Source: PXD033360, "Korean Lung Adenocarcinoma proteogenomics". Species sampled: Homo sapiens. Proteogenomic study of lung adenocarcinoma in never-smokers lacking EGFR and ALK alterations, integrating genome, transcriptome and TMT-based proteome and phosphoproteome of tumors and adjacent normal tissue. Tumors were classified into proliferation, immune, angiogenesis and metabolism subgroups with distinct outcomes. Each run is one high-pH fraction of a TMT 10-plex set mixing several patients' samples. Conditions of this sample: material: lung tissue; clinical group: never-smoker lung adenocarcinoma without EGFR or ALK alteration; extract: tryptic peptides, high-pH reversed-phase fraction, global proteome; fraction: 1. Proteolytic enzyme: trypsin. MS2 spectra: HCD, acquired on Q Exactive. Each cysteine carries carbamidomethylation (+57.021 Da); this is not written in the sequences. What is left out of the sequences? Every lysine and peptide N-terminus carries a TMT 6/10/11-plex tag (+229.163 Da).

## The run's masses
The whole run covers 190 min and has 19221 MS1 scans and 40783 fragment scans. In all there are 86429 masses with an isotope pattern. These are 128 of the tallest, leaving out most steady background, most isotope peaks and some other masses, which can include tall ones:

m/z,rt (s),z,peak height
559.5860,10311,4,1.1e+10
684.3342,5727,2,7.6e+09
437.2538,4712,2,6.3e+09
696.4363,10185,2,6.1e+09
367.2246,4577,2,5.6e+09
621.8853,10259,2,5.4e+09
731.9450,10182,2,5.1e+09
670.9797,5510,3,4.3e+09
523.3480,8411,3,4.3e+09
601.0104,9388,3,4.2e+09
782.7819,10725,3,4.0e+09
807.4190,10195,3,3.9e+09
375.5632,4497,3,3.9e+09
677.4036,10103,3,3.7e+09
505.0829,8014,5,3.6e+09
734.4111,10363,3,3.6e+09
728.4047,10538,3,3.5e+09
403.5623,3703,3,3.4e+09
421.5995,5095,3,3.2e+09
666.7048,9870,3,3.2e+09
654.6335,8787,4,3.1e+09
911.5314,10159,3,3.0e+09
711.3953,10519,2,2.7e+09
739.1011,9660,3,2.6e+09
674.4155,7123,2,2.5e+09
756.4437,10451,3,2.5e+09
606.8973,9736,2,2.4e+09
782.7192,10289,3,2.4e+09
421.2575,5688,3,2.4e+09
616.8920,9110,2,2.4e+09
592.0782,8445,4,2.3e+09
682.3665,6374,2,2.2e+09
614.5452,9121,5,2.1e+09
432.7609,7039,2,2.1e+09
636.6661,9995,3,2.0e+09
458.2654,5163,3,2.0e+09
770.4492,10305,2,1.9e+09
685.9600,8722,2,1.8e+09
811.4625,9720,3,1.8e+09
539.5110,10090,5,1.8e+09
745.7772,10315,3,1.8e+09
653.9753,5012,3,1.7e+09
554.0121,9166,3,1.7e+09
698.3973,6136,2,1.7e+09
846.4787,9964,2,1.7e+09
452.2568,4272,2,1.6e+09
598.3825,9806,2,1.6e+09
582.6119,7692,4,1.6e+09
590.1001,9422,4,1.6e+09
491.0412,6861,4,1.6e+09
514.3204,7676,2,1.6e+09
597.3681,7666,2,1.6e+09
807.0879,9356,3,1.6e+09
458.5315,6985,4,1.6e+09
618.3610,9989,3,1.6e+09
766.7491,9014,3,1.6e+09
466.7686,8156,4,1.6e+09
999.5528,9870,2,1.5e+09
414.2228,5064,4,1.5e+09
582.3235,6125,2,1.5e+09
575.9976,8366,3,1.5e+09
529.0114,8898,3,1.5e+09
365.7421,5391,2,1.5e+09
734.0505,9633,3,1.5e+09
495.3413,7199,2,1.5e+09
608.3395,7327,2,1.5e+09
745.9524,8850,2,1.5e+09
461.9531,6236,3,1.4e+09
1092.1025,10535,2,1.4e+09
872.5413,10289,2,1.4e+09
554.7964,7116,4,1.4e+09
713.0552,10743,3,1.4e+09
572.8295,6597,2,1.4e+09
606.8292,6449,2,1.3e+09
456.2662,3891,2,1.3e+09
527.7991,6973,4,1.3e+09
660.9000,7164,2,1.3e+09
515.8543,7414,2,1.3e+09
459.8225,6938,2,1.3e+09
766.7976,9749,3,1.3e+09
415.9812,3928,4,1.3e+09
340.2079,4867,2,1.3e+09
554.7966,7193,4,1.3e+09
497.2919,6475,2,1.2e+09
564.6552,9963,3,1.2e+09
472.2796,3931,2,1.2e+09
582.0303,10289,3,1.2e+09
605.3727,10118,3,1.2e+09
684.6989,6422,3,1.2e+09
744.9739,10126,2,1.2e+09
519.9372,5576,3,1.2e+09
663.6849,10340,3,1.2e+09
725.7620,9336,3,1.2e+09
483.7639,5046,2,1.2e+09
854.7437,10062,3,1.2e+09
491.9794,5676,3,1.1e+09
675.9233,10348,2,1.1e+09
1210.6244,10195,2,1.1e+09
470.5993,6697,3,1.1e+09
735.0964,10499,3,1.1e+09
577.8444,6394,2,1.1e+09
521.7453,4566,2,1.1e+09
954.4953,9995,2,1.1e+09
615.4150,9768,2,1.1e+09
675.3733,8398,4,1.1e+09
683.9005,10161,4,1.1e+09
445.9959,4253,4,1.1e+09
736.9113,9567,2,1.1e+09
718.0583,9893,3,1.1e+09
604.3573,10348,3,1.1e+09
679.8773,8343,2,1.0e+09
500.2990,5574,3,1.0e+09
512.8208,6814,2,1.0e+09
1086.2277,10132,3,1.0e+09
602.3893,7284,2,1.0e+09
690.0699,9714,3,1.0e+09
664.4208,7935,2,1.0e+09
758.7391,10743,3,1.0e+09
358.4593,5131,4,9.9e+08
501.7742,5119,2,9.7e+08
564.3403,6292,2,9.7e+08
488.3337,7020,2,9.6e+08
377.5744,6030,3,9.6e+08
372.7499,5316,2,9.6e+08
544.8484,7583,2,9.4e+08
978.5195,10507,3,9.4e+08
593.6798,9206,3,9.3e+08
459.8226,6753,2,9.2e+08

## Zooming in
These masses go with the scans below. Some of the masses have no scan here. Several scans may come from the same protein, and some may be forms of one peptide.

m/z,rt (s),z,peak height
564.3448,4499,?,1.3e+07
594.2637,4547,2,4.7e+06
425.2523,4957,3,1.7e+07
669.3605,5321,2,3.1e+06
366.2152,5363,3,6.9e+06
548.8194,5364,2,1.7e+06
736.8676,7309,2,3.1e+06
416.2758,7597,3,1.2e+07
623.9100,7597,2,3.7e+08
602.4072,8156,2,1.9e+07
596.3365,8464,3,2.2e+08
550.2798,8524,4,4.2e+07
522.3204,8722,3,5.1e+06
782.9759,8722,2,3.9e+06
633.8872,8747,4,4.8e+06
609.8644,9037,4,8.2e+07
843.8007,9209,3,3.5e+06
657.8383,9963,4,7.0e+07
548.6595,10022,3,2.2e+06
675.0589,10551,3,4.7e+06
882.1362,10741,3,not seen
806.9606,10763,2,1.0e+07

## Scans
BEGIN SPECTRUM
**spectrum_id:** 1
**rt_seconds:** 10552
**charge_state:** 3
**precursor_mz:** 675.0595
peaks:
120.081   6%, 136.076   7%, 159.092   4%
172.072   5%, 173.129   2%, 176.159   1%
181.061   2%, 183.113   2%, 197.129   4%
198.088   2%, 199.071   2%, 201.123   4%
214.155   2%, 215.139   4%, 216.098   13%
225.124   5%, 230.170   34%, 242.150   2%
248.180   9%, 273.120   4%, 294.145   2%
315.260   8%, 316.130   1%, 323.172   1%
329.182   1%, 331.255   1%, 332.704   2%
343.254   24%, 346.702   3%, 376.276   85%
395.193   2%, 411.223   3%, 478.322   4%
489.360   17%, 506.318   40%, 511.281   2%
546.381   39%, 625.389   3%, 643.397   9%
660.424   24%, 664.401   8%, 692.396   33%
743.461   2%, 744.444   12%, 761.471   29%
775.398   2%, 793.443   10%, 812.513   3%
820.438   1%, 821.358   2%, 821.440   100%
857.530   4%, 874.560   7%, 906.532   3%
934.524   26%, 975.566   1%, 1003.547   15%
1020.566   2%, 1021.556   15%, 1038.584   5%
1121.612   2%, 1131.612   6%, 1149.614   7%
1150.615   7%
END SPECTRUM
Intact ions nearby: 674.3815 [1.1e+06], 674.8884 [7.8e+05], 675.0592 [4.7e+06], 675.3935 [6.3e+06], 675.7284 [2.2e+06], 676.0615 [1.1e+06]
Fragment annotation: y1 376.276 | y2 489.360 | y3 546.381 | y4 660.424 | y5 761.471 | y6 874.560 | b1 343.254 | b2 506.318 | b3 692.396 | b4 821.440 | b5 934.524 | b6 1021.556 | b7 1149.614 | y4-NH3 643.397 | y5-H2O 743.461 | y5-NH3 744.444 | y6-NH3 857.530 | b6-H2O 1003.547 | b7-H2O 1131.612 | a1 315.260 | a2 478.322 | a3 664.401 | a4 793.443 | a5 906.532 | a7 1121.612 | int(NG) 172.072 | int(LS-CO) 173.129 | int(LS-H2O) 183.113 | int(LT-H2O) 197.129 | int(SQ-H2O) 198.088 | int(LS) 201.123 | int(QL-CO) 214.155 | int(LT) 215.139 | int(SQ) 216.098 | int(QL) 242.150 | int(TNG) 273.120 | int(WE) 316.130 | int(LSQ) 329.182 | Imm-Y 136.076 | Imm-W 159.092 | tag ion 230.170 | b7+i 1150.615
Best candidate: LYWELSQLTNGIK, secure

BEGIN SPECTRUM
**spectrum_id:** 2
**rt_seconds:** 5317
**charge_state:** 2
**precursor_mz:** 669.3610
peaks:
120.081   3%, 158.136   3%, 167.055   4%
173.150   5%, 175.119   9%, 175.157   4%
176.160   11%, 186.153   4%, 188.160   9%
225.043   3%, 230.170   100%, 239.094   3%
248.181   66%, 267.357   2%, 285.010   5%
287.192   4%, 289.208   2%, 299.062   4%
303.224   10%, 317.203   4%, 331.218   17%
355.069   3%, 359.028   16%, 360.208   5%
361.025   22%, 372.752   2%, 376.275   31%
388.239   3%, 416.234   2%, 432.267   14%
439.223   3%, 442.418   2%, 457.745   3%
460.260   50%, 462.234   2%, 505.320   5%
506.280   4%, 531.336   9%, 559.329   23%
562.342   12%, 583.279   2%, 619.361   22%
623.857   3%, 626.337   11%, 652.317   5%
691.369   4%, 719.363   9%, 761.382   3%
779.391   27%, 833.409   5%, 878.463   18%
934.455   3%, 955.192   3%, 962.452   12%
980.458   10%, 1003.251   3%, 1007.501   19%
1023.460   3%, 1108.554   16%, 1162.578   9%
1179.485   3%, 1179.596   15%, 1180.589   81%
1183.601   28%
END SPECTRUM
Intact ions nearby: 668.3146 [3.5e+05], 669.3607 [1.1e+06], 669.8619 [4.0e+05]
Fragment annotation: y1 376.275 | y2 505.320 | y3 562.342 | y4 619.361 | y5 779.391 | y6 878.463 | y7 1007.501 | b1 331.218 | b2 460.260 | b3 559.329 | b4 719.363 | b6 833.409 | b7 962.452 | y5-H2O 761.382 | a1 303.224 | a2 432.267 | a3 531.336 | a4 691.369 | a7 934.455 | tag ion 230.170
Best candidate: TEVCGGEK, secure

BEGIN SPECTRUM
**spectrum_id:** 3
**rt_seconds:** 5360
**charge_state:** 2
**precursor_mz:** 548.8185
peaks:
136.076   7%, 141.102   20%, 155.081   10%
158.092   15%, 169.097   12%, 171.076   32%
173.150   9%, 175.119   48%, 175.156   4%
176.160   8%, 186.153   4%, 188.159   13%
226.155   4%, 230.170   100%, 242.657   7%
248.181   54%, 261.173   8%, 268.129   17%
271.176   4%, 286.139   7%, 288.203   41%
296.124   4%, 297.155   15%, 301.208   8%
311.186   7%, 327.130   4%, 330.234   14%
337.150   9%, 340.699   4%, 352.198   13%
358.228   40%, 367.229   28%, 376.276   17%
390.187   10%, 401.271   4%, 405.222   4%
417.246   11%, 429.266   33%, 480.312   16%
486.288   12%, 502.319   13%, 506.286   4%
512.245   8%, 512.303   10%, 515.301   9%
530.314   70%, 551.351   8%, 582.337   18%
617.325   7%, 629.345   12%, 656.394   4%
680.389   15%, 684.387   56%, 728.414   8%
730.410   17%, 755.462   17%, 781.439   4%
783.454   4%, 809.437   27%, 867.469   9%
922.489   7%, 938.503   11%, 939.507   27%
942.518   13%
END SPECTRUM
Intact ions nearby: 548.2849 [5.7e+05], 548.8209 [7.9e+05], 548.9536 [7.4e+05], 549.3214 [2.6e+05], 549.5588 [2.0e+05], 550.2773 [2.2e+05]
Fragment annotation: y1 175.119 | y2 288.203 | y3 417.246 | y5 617.325 | y6 730.410 | b1 367.229 | b2 480.312 | b3 551.351 | b4 680.389 | b4²⁺ 340.699 | b5 809.437 | b5²⁺ 405.222 | y1-NH3 158.092 | y2-NH3 271.176 | a5 781.439 | tag ion 230.170
Best candidate: HLAEELR, secure

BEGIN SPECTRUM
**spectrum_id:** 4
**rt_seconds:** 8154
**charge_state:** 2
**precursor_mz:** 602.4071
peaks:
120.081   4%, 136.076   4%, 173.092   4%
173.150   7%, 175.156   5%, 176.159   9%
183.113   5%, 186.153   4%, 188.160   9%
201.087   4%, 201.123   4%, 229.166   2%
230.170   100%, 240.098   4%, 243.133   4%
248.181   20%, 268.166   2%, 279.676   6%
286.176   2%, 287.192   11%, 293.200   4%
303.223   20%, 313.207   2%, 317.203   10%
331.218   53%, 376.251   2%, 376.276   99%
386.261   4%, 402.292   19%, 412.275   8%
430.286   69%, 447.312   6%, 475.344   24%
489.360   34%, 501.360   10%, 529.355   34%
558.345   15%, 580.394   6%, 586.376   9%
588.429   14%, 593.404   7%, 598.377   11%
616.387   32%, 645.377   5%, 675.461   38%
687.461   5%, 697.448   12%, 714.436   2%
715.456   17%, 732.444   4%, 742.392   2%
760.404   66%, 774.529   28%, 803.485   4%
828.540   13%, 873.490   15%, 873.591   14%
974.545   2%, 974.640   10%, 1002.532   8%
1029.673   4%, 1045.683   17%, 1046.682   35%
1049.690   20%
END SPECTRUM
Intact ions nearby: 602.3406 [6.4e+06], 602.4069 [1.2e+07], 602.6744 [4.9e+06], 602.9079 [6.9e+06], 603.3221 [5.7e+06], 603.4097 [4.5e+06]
Fragment annotation: y1 376.276 | y2 489.360 | y3 588.429 | y4 675.461 | y5 774.529 | y6 873.591 | b1 331.218 | b2 430.286 | b3 529.355 | b4 616.387 | b5 715.456 | b6 828.540 | b2-H2O 412.275 | b4-H2O 598.377 | b5-H2O 697.448 | a1 303.223 | a2 402.292 | a3 501.360 | a5 687.461 | p-H2O²⁺ 593.404 | int(VVS-H2O) 268.166 | int(VVS) 286.176 | tag ion 230.170
Best candidate: TVVSVLK, secure
Further peaks fit a co-eluting peptide: SLQSDLEAEQVK [z=3] - y2 475.344 | b3 558.345 | b4 645.377 | y4 732.444 | b5 760.404 | y5 803.485 | b6 873.490 | b7 1002.532

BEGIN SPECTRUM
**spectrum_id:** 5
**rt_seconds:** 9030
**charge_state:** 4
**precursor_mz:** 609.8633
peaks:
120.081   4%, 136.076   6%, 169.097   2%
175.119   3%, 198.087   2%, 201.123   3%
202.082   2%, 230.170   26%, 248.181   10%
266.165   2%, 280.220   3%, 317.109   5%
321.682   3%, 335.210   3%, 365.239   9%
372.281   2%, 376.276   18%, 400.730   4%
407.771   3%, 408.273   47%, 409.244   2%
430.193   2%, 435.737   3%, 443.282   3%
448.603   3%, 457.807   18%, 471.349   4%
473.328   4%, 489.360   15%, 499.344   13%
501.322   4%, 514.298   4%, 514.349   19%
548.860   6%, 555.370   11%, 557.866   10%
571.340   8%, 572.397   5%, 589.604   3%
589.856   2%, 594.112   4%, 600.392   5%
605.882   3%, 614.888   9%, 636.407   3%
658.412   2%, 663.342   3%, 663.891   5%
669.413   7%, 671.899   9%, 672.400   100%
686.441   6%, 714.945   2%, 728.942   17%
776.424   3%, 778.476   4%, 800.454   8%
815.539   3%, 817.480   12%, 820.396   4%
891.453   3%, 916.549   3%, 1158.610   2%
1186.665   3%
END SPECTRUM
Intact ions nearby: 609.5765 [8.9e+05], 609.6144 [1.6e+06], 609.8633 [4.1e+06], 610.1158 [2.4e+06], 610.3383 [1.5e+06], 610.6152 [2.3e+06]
Fragment annotation: y1 376.276 | y2 489.360 | b3 815.539 | b3²⁺ 408.273 | b4²⁺ 457.807 | b5²⁺ 514.349 | b6²⁺ 557.866 | b7²⁺ 614.888 | b8²⁺ 672.400 | b9²⁺ 728.942 | b10²⁺ 778.476 | y2-H2O 471.349 | y5-CH4SO 817.480 | y6-CH4SO 916.549 | b6-H2O²⁺ 548.860 | b7-H2O²⁺ 605.882 | b8-NH3²⁺ 663.891 | int(LS) 201.123 | int(SN) 202.082 | int(SND) 317.109 | int(LSND) 430.193 | tag ion 230.170
Best candidate: KLDVLSNDLVM[+15.9949]NMLK, favoured; alternatively KLDVLSNDLVMNM[+15.9949]LK, outside chance

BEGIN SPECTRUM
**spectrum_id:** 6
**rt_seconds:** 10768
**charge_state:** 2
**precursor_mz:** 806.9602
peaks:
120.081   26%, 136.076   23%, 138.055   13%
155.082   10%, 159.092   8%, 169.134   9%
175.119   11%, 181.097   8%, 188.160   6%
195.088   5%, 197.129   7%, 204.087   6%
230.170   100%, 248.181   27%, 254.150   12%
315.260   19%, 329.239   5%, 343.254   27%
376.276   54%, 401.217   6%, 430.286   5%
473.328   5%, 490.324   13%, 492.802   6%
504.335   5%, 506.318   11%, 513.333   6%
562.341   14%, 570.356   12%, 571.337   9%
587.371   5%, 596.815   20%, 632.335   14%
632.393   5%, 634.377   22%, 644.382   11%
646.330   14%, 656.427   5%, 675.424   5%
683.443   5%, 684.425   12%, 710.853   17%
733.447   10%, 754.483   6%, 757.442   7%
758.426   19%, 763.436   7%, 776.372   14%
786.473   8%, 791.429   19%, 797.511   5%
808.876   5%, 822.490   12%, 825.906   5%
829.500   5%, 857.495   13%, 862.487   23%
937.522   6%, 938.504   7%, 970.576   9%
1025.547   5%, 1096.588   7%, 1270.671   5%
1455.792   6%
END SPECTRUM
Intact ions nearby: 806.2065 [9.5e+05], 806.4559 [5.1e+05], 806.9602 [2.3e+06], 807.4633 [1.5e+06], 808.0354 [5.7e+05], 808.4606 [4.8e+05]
Fragment annotation: y1 376.276 | y3 562.341 | y4 675.424 | y5 822.490 | y6 937.522 | y8 1270.671 | b1 343.254 | b2 490.324 | b4 791.429 | b5 938.504 | a1 315.260 | a4 763.436 | Imm-F 120.081 | Imm-W 159.092 | tag ion 230.170
Best candidate: IFWDFLGEK, secure

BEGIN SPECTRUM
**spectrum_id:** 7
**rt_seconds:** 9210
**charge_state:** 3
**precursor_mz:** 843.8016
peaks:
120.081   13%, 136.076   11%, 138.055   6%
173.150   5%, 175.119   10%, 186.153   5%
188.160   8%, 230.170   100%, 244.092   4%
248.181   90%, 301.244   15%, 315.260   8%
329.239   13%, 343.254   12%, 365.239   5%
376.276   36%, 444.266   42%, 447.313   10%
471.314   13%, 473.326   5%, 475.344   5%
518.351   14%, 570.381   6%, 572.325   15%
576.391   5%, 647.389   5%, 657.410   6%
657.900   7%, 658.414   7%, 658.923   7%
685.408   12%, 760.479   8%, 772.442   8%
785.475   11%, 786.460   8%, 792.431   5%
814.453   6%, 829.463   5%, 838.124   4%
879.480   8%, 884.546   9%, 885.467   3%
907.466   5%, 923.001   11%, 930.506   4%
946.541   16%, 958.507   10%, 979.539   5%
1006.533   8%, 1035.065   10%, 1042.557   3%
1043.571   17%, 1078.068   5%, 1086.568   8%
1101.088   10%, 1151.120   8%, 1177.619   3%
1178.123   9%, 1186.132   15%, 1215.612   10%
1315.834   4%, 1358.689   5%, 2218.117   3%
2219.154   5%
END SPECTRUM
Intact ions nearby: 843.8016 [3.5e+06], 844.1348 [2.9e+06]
Fragment annotation: y1 376.276 | y2 447.313 | y3 518.351 | y4 647.389 | y5 760.479 | y7 946.541 | y10²⁺ 657.900 | y14²⁺ 879.480 | y15²⁺ 923.001 | y16²⁺ 979.539 | y17²⁺ 1043.571 | y18²⁺ 1101.088 | b1 329.239 | b2 444.266 | b3 572.325 | b4 685.408 | b5 772.442 | b6 829.463 | b7 958.507 | b8 1086.568 | b9 1215.612 | b12²⁺ 792.431 | b14²⁺ 885.467 | b16²⁺ 1006.533 | y17-NH3²⁺ 1035.065 | a1 301.244 | a4 657.410 | a7 930.506 | p-NH3³⁺ 838.124 | int(DQ) 244.092 | tag ion 230.170
Best candidate: VDQLSGEQEVLRGELEAAK, secure

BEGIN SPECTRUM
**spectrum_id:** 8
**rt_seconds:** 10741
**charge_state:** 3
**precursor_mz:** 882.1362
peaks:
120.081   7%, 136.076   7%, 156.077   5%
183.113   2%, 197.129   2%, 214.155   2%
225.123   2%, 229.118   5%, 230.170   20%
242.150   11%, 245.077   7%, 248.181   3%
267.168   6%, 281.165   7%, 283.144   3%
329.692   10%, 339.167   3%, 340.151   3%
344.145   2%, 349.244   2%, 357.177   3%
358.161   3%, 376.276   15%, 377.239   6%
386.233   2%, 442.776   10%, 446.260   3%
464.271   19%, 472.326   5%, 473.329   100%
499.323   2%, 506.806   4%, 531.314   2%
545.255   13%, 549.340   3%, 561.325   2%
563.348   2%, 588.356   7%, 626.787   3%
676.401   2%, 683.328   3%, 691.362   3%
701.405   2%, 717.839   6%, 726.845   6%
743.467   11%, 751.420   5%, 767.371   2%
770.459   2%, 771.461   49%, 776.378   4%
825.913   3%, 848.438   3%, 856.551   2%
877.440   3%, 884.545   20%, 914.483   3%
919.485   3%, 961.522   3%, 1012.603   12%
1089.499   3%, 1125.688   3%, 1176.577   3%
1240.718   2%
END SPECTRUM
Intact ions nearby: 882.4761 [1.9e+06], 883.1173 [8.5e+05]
Fragment annotation: y1 376.276 | y2 473.329 | y3 588.356 | y4 751.420 | y5 914.483 | y7 1176.577 | b1 377.239 | b2 464.271 | b3 561.325 | b5 771.461 | b6 884.545 | b7 1012.603 | b8 1125.688 | b9 1240.718 | b2-H2O 446.260 | a1 349.244 | a5 743.467 | a6 856.551 | int(LQ-CO) 214.155 | int(LD) 229.118 | int(LQ) 242.150 | int(DE) 245.077 | int(LDE-H2O) 340.151 | int(DEV) 344.145 | int(QLD) 357.177 | int(LDE) 358.161 | int(PPILQ) 549.340 | Imm-F 120.081 | Imm-Y 136.076 | tag ion 230.170
Best candidate: FSPPILQLDEVDFYYDPK, secure

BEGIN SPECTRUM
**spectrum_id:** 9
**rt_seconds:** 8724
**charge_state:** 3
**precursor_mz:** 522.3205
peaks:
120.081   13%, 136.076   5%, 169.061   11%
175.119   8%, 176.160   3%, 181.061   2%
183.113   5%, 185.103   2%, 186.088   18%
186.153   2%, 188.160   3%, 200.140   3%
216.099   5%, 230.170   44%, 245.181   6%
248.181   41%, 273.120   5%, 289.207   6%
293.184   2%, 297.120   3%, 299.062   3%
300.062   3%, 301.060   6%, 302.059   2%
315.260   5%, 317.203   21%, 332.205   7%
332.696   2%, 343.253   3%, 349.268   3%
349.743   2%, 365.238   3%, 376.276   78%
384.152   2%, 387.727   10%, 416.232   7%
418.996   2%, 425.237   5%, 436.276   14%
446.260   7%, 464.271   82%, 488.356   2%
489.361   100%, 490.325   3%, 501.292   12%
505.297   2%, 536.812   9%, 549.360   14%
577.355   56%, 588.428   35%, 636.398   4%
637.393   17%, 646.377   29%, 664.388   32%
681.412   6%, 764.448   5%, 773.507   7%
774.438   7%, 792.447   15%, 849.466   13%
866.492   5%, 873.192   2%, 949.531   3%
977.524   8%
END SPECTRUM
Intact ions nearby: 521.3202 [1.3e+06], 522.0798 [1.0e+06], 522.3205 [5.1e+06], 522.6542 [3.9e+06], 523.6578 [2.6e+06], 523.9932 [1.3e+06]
Fragment annotation: y1 376.276 | y2 489.361 | y2²⁺ 245.181 | y3 588.428 | y5 773.507 | b1 317.203 | b2 464.271 | b3 577.355 | b4 664.388 | b5 792.447 | b6 849.466 | b7 977.524 | b2-H2O 446.260 | b4-H2O 646.377 | b5-H2O 774.438 | a1 289.207 | a2 436.276 | a3 549.360 | a5 764.448 | a7 949.531 | int(QG) 186.088 | int(SQ) 216.099 | int(SQG) 273.120 | Imm-F 120.081 | tag ion 230.170
Best candidate: SFLSQGQVLK, secure

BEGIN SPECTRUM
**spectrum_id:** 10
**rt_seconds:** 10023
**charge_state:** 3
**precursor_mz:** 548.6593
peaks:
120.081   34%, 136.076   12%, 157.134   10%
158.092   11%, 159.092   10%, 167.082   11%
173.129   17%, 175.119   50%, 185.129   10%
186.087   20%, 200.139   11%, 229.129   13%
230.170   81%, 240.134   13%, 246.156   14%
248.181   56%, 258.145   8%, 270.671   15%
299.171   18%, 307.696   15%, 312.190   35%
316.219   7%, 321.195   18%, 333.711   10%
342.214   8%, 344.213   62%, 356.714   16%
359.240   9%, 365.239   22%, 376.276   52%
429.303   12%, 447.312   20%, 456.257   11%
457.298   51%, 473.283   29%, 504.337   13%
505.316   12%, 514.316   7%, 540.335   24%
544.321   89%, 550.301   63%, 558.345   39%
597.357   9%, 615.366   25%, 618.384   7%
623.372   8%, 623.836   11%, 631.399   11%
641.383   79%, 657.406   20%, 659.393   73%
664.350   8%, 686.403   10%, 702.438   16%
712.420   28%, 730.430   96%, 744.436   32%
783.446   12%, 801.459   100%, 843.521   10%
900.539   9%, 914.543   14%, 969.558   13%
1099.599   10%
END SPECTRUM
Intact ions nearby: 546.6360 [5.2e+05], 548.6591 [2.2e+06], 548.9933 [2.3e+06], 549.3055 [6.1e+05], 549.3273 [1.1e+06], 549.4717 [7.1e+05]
Fragment annotation: y1 175.119 | y2 246.156 | y3 359.240 | y4 473.283 | y5 544.321 | y6 657.406 | y7 744.436 | y8 801.459 | y9 914.543 | b1 344.213 | b2 457.298 | b3 558.345 | b4 659.393 | b5 730.430 | b6 843.521 | b7 900.539 | y1-NH3 158.092 | y2-NH3 229.129 | y3-NH3 342.214 | y4-NH3 456.257 | y8-H2O 783.446 | b3-H2O 540.335 | b4-H2O 641.383 | b5-H2O 712.420 | b8-H2O 969.558 | a1 316.219 | a2 429.303 | a4 631.399 | a5 702.438 | int(AL-CO) 157.134 | int(AL) 185.129 | int(AN) 186.087 | int(LGS-H2O) 240.134 | int(LGS) 258.145 | int(LAN) 299.171 | tag ion 230.170
Best candidate: NLTTALGSLANIAR, secure

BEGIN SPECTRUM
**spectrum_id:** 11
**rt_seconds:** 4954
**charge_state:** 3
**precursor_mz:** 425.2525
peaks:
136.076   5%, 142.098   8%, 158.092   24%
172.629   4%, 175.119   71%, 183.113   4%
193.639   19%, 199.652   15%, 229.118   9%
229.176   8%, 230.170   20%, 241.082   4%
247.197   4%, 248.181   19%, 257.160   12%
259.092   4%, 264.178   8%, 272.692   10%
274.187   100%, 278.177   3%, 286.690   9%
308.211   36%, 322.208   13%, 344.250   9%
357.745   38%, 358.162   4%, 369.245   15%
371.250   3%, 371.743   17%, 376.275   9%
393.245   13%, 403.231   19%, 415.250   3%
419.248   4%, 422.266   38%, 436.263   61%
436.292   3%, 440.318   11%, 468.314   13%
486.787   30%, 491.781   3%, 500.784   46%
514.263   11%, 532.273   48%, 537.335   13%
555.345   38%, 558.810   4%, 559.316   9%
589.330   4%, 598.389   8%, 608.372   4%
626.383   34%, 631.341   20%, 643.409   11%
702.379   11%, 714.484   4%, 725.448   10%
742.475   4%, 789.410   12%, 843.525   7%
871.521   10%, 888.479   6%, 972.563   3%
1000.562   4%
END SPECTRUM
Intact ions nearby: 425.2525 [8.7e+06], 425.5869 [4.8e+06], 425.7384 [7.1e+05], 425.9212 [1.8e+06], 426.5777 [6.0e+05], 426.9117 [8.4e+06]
Fragment annotation: y1 175.119 | y2 274.187 | y3 403.231 | y4 532.273 | y5 631.341 | y6 702.379 | y7 789.410 | y8 888.479 | b1²⁺ 193.639 | b3²⁺ 286.690 | b4 643.409 | b4²⁺ 322.208 | b5 742.475 | b5²⁺ 371.743 | b6 871.521 | b6²⁺ 436.263 | b7 1000.562 | b7²⁺ 500.784 | y1-NH3 158.092 | y2-NH3 257.160 | y4-H2O 514.263 | b2-NH3 468.314 | b3-NH3 555.345 | b3-NH3²⁺ 278.177 | b4-NH3 626.383 | b5-NH3 725.448 | b7-H2O²⁺ 491.781 | a5 714.484 | a6 843.525 | a7 972.563 | p-H2O³⁺ 419.248 | int(VE) 229.118 | int(EE-H2O) 241.082 | int(EE) 259.092 | int(VEE) 358.162 | tag ion 230.170
Best candidate: RVSAVEEVR, secure

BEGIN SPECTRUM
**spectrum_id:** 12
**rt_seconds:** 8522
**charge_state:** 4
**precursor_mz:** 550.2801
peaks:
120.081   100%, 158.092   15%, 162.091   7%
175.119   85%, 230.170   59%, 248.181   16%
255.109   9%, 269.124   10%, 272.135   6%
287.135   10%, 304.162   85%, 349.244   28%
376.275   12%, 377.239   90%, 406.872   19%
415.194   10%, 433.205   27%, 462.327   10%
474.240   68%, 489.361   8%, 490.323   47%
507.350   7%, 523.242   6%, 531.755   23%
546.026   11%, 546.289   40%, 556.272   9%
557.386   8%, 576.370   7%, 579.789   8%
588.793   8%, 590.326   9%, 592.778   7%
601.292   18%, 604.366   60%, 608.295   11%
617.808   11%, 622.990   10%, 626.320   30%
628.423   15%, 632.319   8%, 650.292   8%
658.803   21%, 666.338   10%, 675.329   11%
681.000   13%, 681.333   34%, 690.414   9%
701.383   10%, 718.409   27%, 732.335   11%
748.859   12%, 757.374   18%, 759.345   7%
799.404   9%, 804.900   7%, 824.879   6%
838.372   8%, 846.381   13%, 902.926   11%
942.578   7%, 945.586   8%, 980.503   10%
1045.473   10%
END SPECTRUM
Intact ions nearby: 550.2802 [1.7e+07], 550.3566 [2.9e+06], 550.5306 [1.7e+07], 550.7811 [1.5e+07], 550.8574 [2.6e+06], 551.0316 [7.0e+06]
Fragment annotation: y1 175.119 | y2 304.162 | y3 433.205 | y4 546.289 | y7²⁺ 474.240 | y8²⁺ 531.755 | y9³⁺ 406.872 | b1 377.239 | b2 490.323 | b3 604.366 | b4 718.409 | b6 980.503 | b8²⁺ 626.320 | b10²⁺ 748.859 | b13³⁺ 632.319 | b14³⁺ 675.329 | y1-NH3 158.092 | y2-NH3 287.135 | y3-H2O 415.194 | y6-NH3 799.404 | y8-NH3 1045.473 | y8-NH3²⁺ 523.242 | y9-NH3²⁺ 601.292 | y10-NH3²⁺ 658.803 | y11-NH3²⁺ 732.335 | y13-NH3²⁺ 846.381 | y14-NH3²⁺ 902.926 | b4-NH3 701.383 | b8-NH3²⁺ 617.808 | a1 349.244 | a2 462.327 | a3 576.370 | a4 690.414 | p-NH3⁴⁺ 546.026 | int(DR) 272.135 | Imm-F 120.081 | tag ion 230.170
Best candidate: FLNNFDRDMNRLEER, secure

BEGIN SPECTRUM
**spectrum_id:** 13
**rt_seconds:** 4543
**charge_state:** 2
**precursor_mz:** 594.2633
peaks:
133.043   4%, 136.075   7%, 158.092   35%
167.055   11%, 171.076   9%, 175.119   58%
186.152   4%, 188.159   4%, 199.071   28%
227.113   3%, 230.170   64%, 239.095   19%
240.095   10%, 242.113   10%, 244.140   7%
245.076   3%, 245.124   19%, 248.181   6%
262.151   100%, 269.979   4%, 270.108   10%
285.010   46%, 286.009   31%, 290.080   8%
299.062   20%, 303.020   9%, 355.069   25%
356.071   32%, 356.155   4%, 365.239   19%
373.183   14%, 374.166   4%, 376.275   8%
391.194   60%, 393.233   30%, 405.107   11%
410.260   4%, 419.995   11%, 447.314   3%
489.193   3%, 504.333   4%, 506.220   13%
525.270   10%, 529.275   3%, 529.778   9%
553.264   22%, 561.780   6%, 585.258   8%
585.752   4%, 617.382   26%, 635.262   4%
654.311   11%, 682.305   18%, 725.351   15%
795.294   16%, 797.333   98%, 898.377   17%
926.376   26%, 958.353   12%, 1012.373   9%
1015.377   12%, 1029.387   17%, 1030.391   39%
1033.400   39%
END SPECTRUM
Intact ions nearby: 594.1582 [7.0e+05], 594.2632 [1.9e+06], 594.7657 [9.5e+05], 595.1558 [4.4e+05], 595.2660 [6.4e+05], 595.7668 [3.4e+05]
Fragment annotation: y1 175.119 | y2 262.151 | y3 391.194 | y4 506.220 | y5 635.262 | y6 795.294 | b1 393.233 | b2 553.264 | b3 682.305 | b4 797.333 | b5 926.376 | y1-NH3 158.092 | y2-H2O 244.140 | y2-NH3 245.124 | y3-H2O 373.183 | y3-NH3 374.166 | y4-NH3 489.193 | a1 365.239 | a2 525.270 | a3 654.311 | a5 898.377 | p-H2O²⁺ 585.258 | p-NH3²⁺ 585.752 | int(ED) 245.076 | int(CE) 290.080 | int(CED) 405.107 | Imm-C(cam) 133.043 | Imm-Y 136.075 | tag ion 230.170
Best candidate: YCEDESR, secure

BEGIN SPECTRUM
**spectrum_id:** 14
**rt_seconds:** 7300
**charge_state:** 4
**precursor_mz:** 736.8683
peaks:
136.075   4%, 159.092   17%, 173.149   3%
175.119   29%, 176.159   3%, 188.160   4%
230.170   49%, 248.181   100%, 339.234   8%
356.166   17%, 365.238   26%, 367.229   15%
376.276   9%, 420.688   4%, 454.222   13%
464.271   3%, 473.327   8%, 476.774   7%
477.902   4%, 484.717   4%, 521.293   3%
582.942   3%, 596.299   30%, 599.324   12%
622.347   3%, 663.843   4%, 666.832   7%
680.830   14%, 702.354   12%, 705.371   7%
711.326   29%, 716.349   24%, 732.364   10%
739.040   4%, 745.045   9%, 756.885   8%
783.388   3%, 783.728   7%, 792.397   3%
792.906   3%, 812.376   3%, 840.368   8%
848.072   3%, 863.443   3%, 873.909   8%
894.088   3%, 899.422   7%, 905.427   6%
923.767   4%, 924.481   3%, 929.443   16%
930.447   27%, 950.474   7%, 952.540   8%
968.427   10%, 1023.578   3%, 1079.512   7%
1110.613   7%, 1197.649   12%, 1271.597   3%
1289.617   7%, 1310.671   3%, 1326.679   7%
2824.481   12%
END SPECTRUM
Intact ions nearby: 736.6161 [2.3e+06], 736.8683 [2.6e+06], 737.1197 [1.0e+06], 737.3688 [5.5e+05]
Fragment annotation: no assignments
Best candidate: unidentified

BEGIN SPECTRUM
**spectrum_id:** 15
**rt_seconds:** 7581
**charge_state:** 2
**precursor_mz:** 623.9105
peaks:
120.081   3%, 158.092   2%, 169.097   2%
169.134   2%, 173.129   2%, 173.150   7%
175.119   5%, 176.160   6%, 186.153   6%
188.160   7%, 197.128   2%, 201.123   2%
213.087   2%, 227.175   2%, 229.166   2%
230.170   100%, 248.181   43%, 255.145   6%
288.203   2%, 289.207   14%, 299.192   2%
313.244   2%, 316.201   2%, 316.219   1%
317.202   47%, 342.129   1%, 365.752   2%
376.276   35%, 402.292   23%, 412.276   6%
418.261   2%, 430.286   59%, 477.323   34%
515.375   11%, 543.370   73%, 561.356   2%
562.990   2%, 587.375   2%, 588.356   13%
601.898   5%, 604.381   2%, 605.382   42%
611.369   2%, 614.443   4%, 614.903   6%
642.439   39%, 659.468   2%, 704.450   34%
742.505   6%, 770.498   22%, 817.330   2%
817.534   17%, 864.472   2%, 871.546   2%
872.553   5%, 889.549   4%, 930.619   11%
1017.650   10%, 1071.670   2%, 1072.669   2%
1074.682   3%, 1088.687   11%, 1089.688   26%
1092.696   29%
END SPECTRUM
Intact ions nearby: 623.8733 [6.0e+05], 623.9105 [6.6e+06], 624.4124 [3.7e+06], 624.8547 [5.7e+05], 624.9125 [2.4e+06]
Fragment annotation: y1 376.276 | y2 477.323 | y3 605.382 | y4 704.450 | y5 817.534 | y6 930.619 | b1 317.202 | b2 430.286 | b3 543.370 | b4 642.439 | b5 770.498 | b6 871.546 | y3-H2O 587.375 | y3-NH3 588.356 | b2-H2O 412.276 | a1 289.207 | a2 402.292 | a3 515.375 | a4 614.443 | a5 742.505 | p-H2O²⁺ 614.903 | int(LL) 227.175 | tag ion 230.170
Best candidate: SLLVQTK, secure

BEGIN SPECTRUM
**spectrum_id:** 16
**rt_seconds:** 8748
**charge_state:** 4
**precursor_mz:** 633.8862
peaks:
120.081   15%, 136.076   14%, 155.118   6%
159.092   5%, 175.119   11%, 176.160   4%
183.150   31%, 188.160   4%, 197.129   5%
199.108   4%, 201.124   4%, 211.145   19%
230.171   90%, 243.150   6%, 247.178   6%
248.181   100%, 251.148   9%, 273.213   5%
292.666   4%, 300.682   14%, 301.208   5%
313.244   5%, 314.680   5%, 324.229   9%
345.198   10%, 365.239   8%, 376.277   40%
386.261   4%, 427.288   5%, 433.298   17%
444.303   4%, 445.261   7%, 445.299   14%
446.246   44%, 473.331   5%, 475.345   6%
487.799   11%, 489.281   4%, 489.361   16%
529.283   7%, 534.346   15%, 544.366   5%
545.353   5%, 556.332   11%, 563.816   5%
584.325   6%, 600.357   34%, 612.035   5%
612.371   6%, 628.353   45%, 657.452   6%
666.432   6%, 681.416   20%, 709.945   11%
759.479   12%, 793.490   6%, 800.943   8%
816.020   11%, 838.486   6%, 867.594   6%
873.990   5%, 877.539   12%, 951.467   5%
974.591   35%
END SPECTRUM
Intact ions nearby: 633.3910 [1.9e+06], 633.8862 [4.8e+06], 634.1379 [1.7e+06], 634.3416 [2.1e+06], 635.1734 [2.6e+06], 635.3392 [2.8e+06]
Fragment annotation: y1 376.277 | y2 433.298 | y3 534.346 | y4 681.416 | y6 877.539 | y7 974.591 | y7²⁺ 487.799 | y8²⁺ 666.432 | y9²⁺ 709.945 | y10²⁺ 759.479 | y11²⁺ 816.020 | b1 345.198 | b3-CH4SO 529.283 | b4-CH4SO 628.353 | b6-CH4SO 838.486 | int(PIL) 324.229 | int(VSK) 544.366 | int(LVSK) 657.452 | int(PILVSK) 867.594 | Imm-F 120.081 | tag ion 230.171
Best candidate: DM[+15.9949]TVPILVSKPPVFTGK, probable

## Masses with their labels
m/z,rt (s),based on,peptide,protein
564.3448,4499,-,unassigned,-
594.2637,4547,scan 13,YCEDESR,SYMPK
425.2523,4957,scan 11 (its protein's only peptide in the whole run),RVSAVEEVR,GGA2 (rests on one peptide)
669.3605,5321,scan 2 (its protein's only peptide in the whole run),TEVCGGEK,IGF1R (rests on one peptide)
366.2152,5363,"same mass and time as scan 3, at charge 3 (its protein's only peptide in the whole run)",HLAEELR,MYH15 (or a close relative) (rests on one peptide)
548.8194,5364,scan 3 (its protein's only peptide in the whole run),HLAEELR,MYH15 (or a close relative) (rests on one peptide)
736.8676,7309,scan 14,unassigned,-
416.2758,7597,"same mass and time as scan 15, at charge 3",SLLVQTK,RPL3
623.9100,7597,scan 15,SLLVQTK,RPL3
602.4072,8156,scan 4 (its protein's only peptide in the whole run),TVVSVLK,GALNT2 (rests on one peptide)
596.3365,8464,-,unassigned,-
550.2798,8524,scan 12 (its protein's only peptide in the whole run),FLNNFDRDMNRLEER,GBE1 (rests on one peptide)
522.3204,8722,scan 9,SFLSQGQVLK,ATP5PO
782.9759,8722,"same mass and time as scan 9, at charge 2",SFLSQGQVLK,ATP5PO
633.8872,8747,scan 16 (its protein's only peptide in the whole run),DM[+15.9949]TVPILVSKPPVFTGK,DBT (rests on one peptide)
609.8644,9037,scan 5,KLDVLSNDLVM[+15.9949]NMLK (site uncertain),FBP1
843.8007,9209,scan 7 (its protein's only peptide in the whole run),VDQLSGEQEVLRGELEAAK,MAPK8IP3 (rests on one peptide)
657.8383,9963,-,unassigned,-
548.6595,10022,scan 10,NLTTALGSLANIAR,SYMPK
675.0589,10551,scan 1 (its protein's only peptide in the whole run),LYWELSQLTNGIK,MUC16 (rests on one peptide)
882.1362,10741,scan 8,FSPPILQLDEVDFYYDPK,ABCF3
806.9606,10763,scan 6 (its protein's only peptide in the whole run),IFWDFLGEK,TEX2 (rests on one peptide)

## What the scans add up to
- Scans 10 and 13: 2 peptides of Symplekin (SYMPK, Q92797). These scans cover residues 252-265 and 685-691 of its 1274 residues.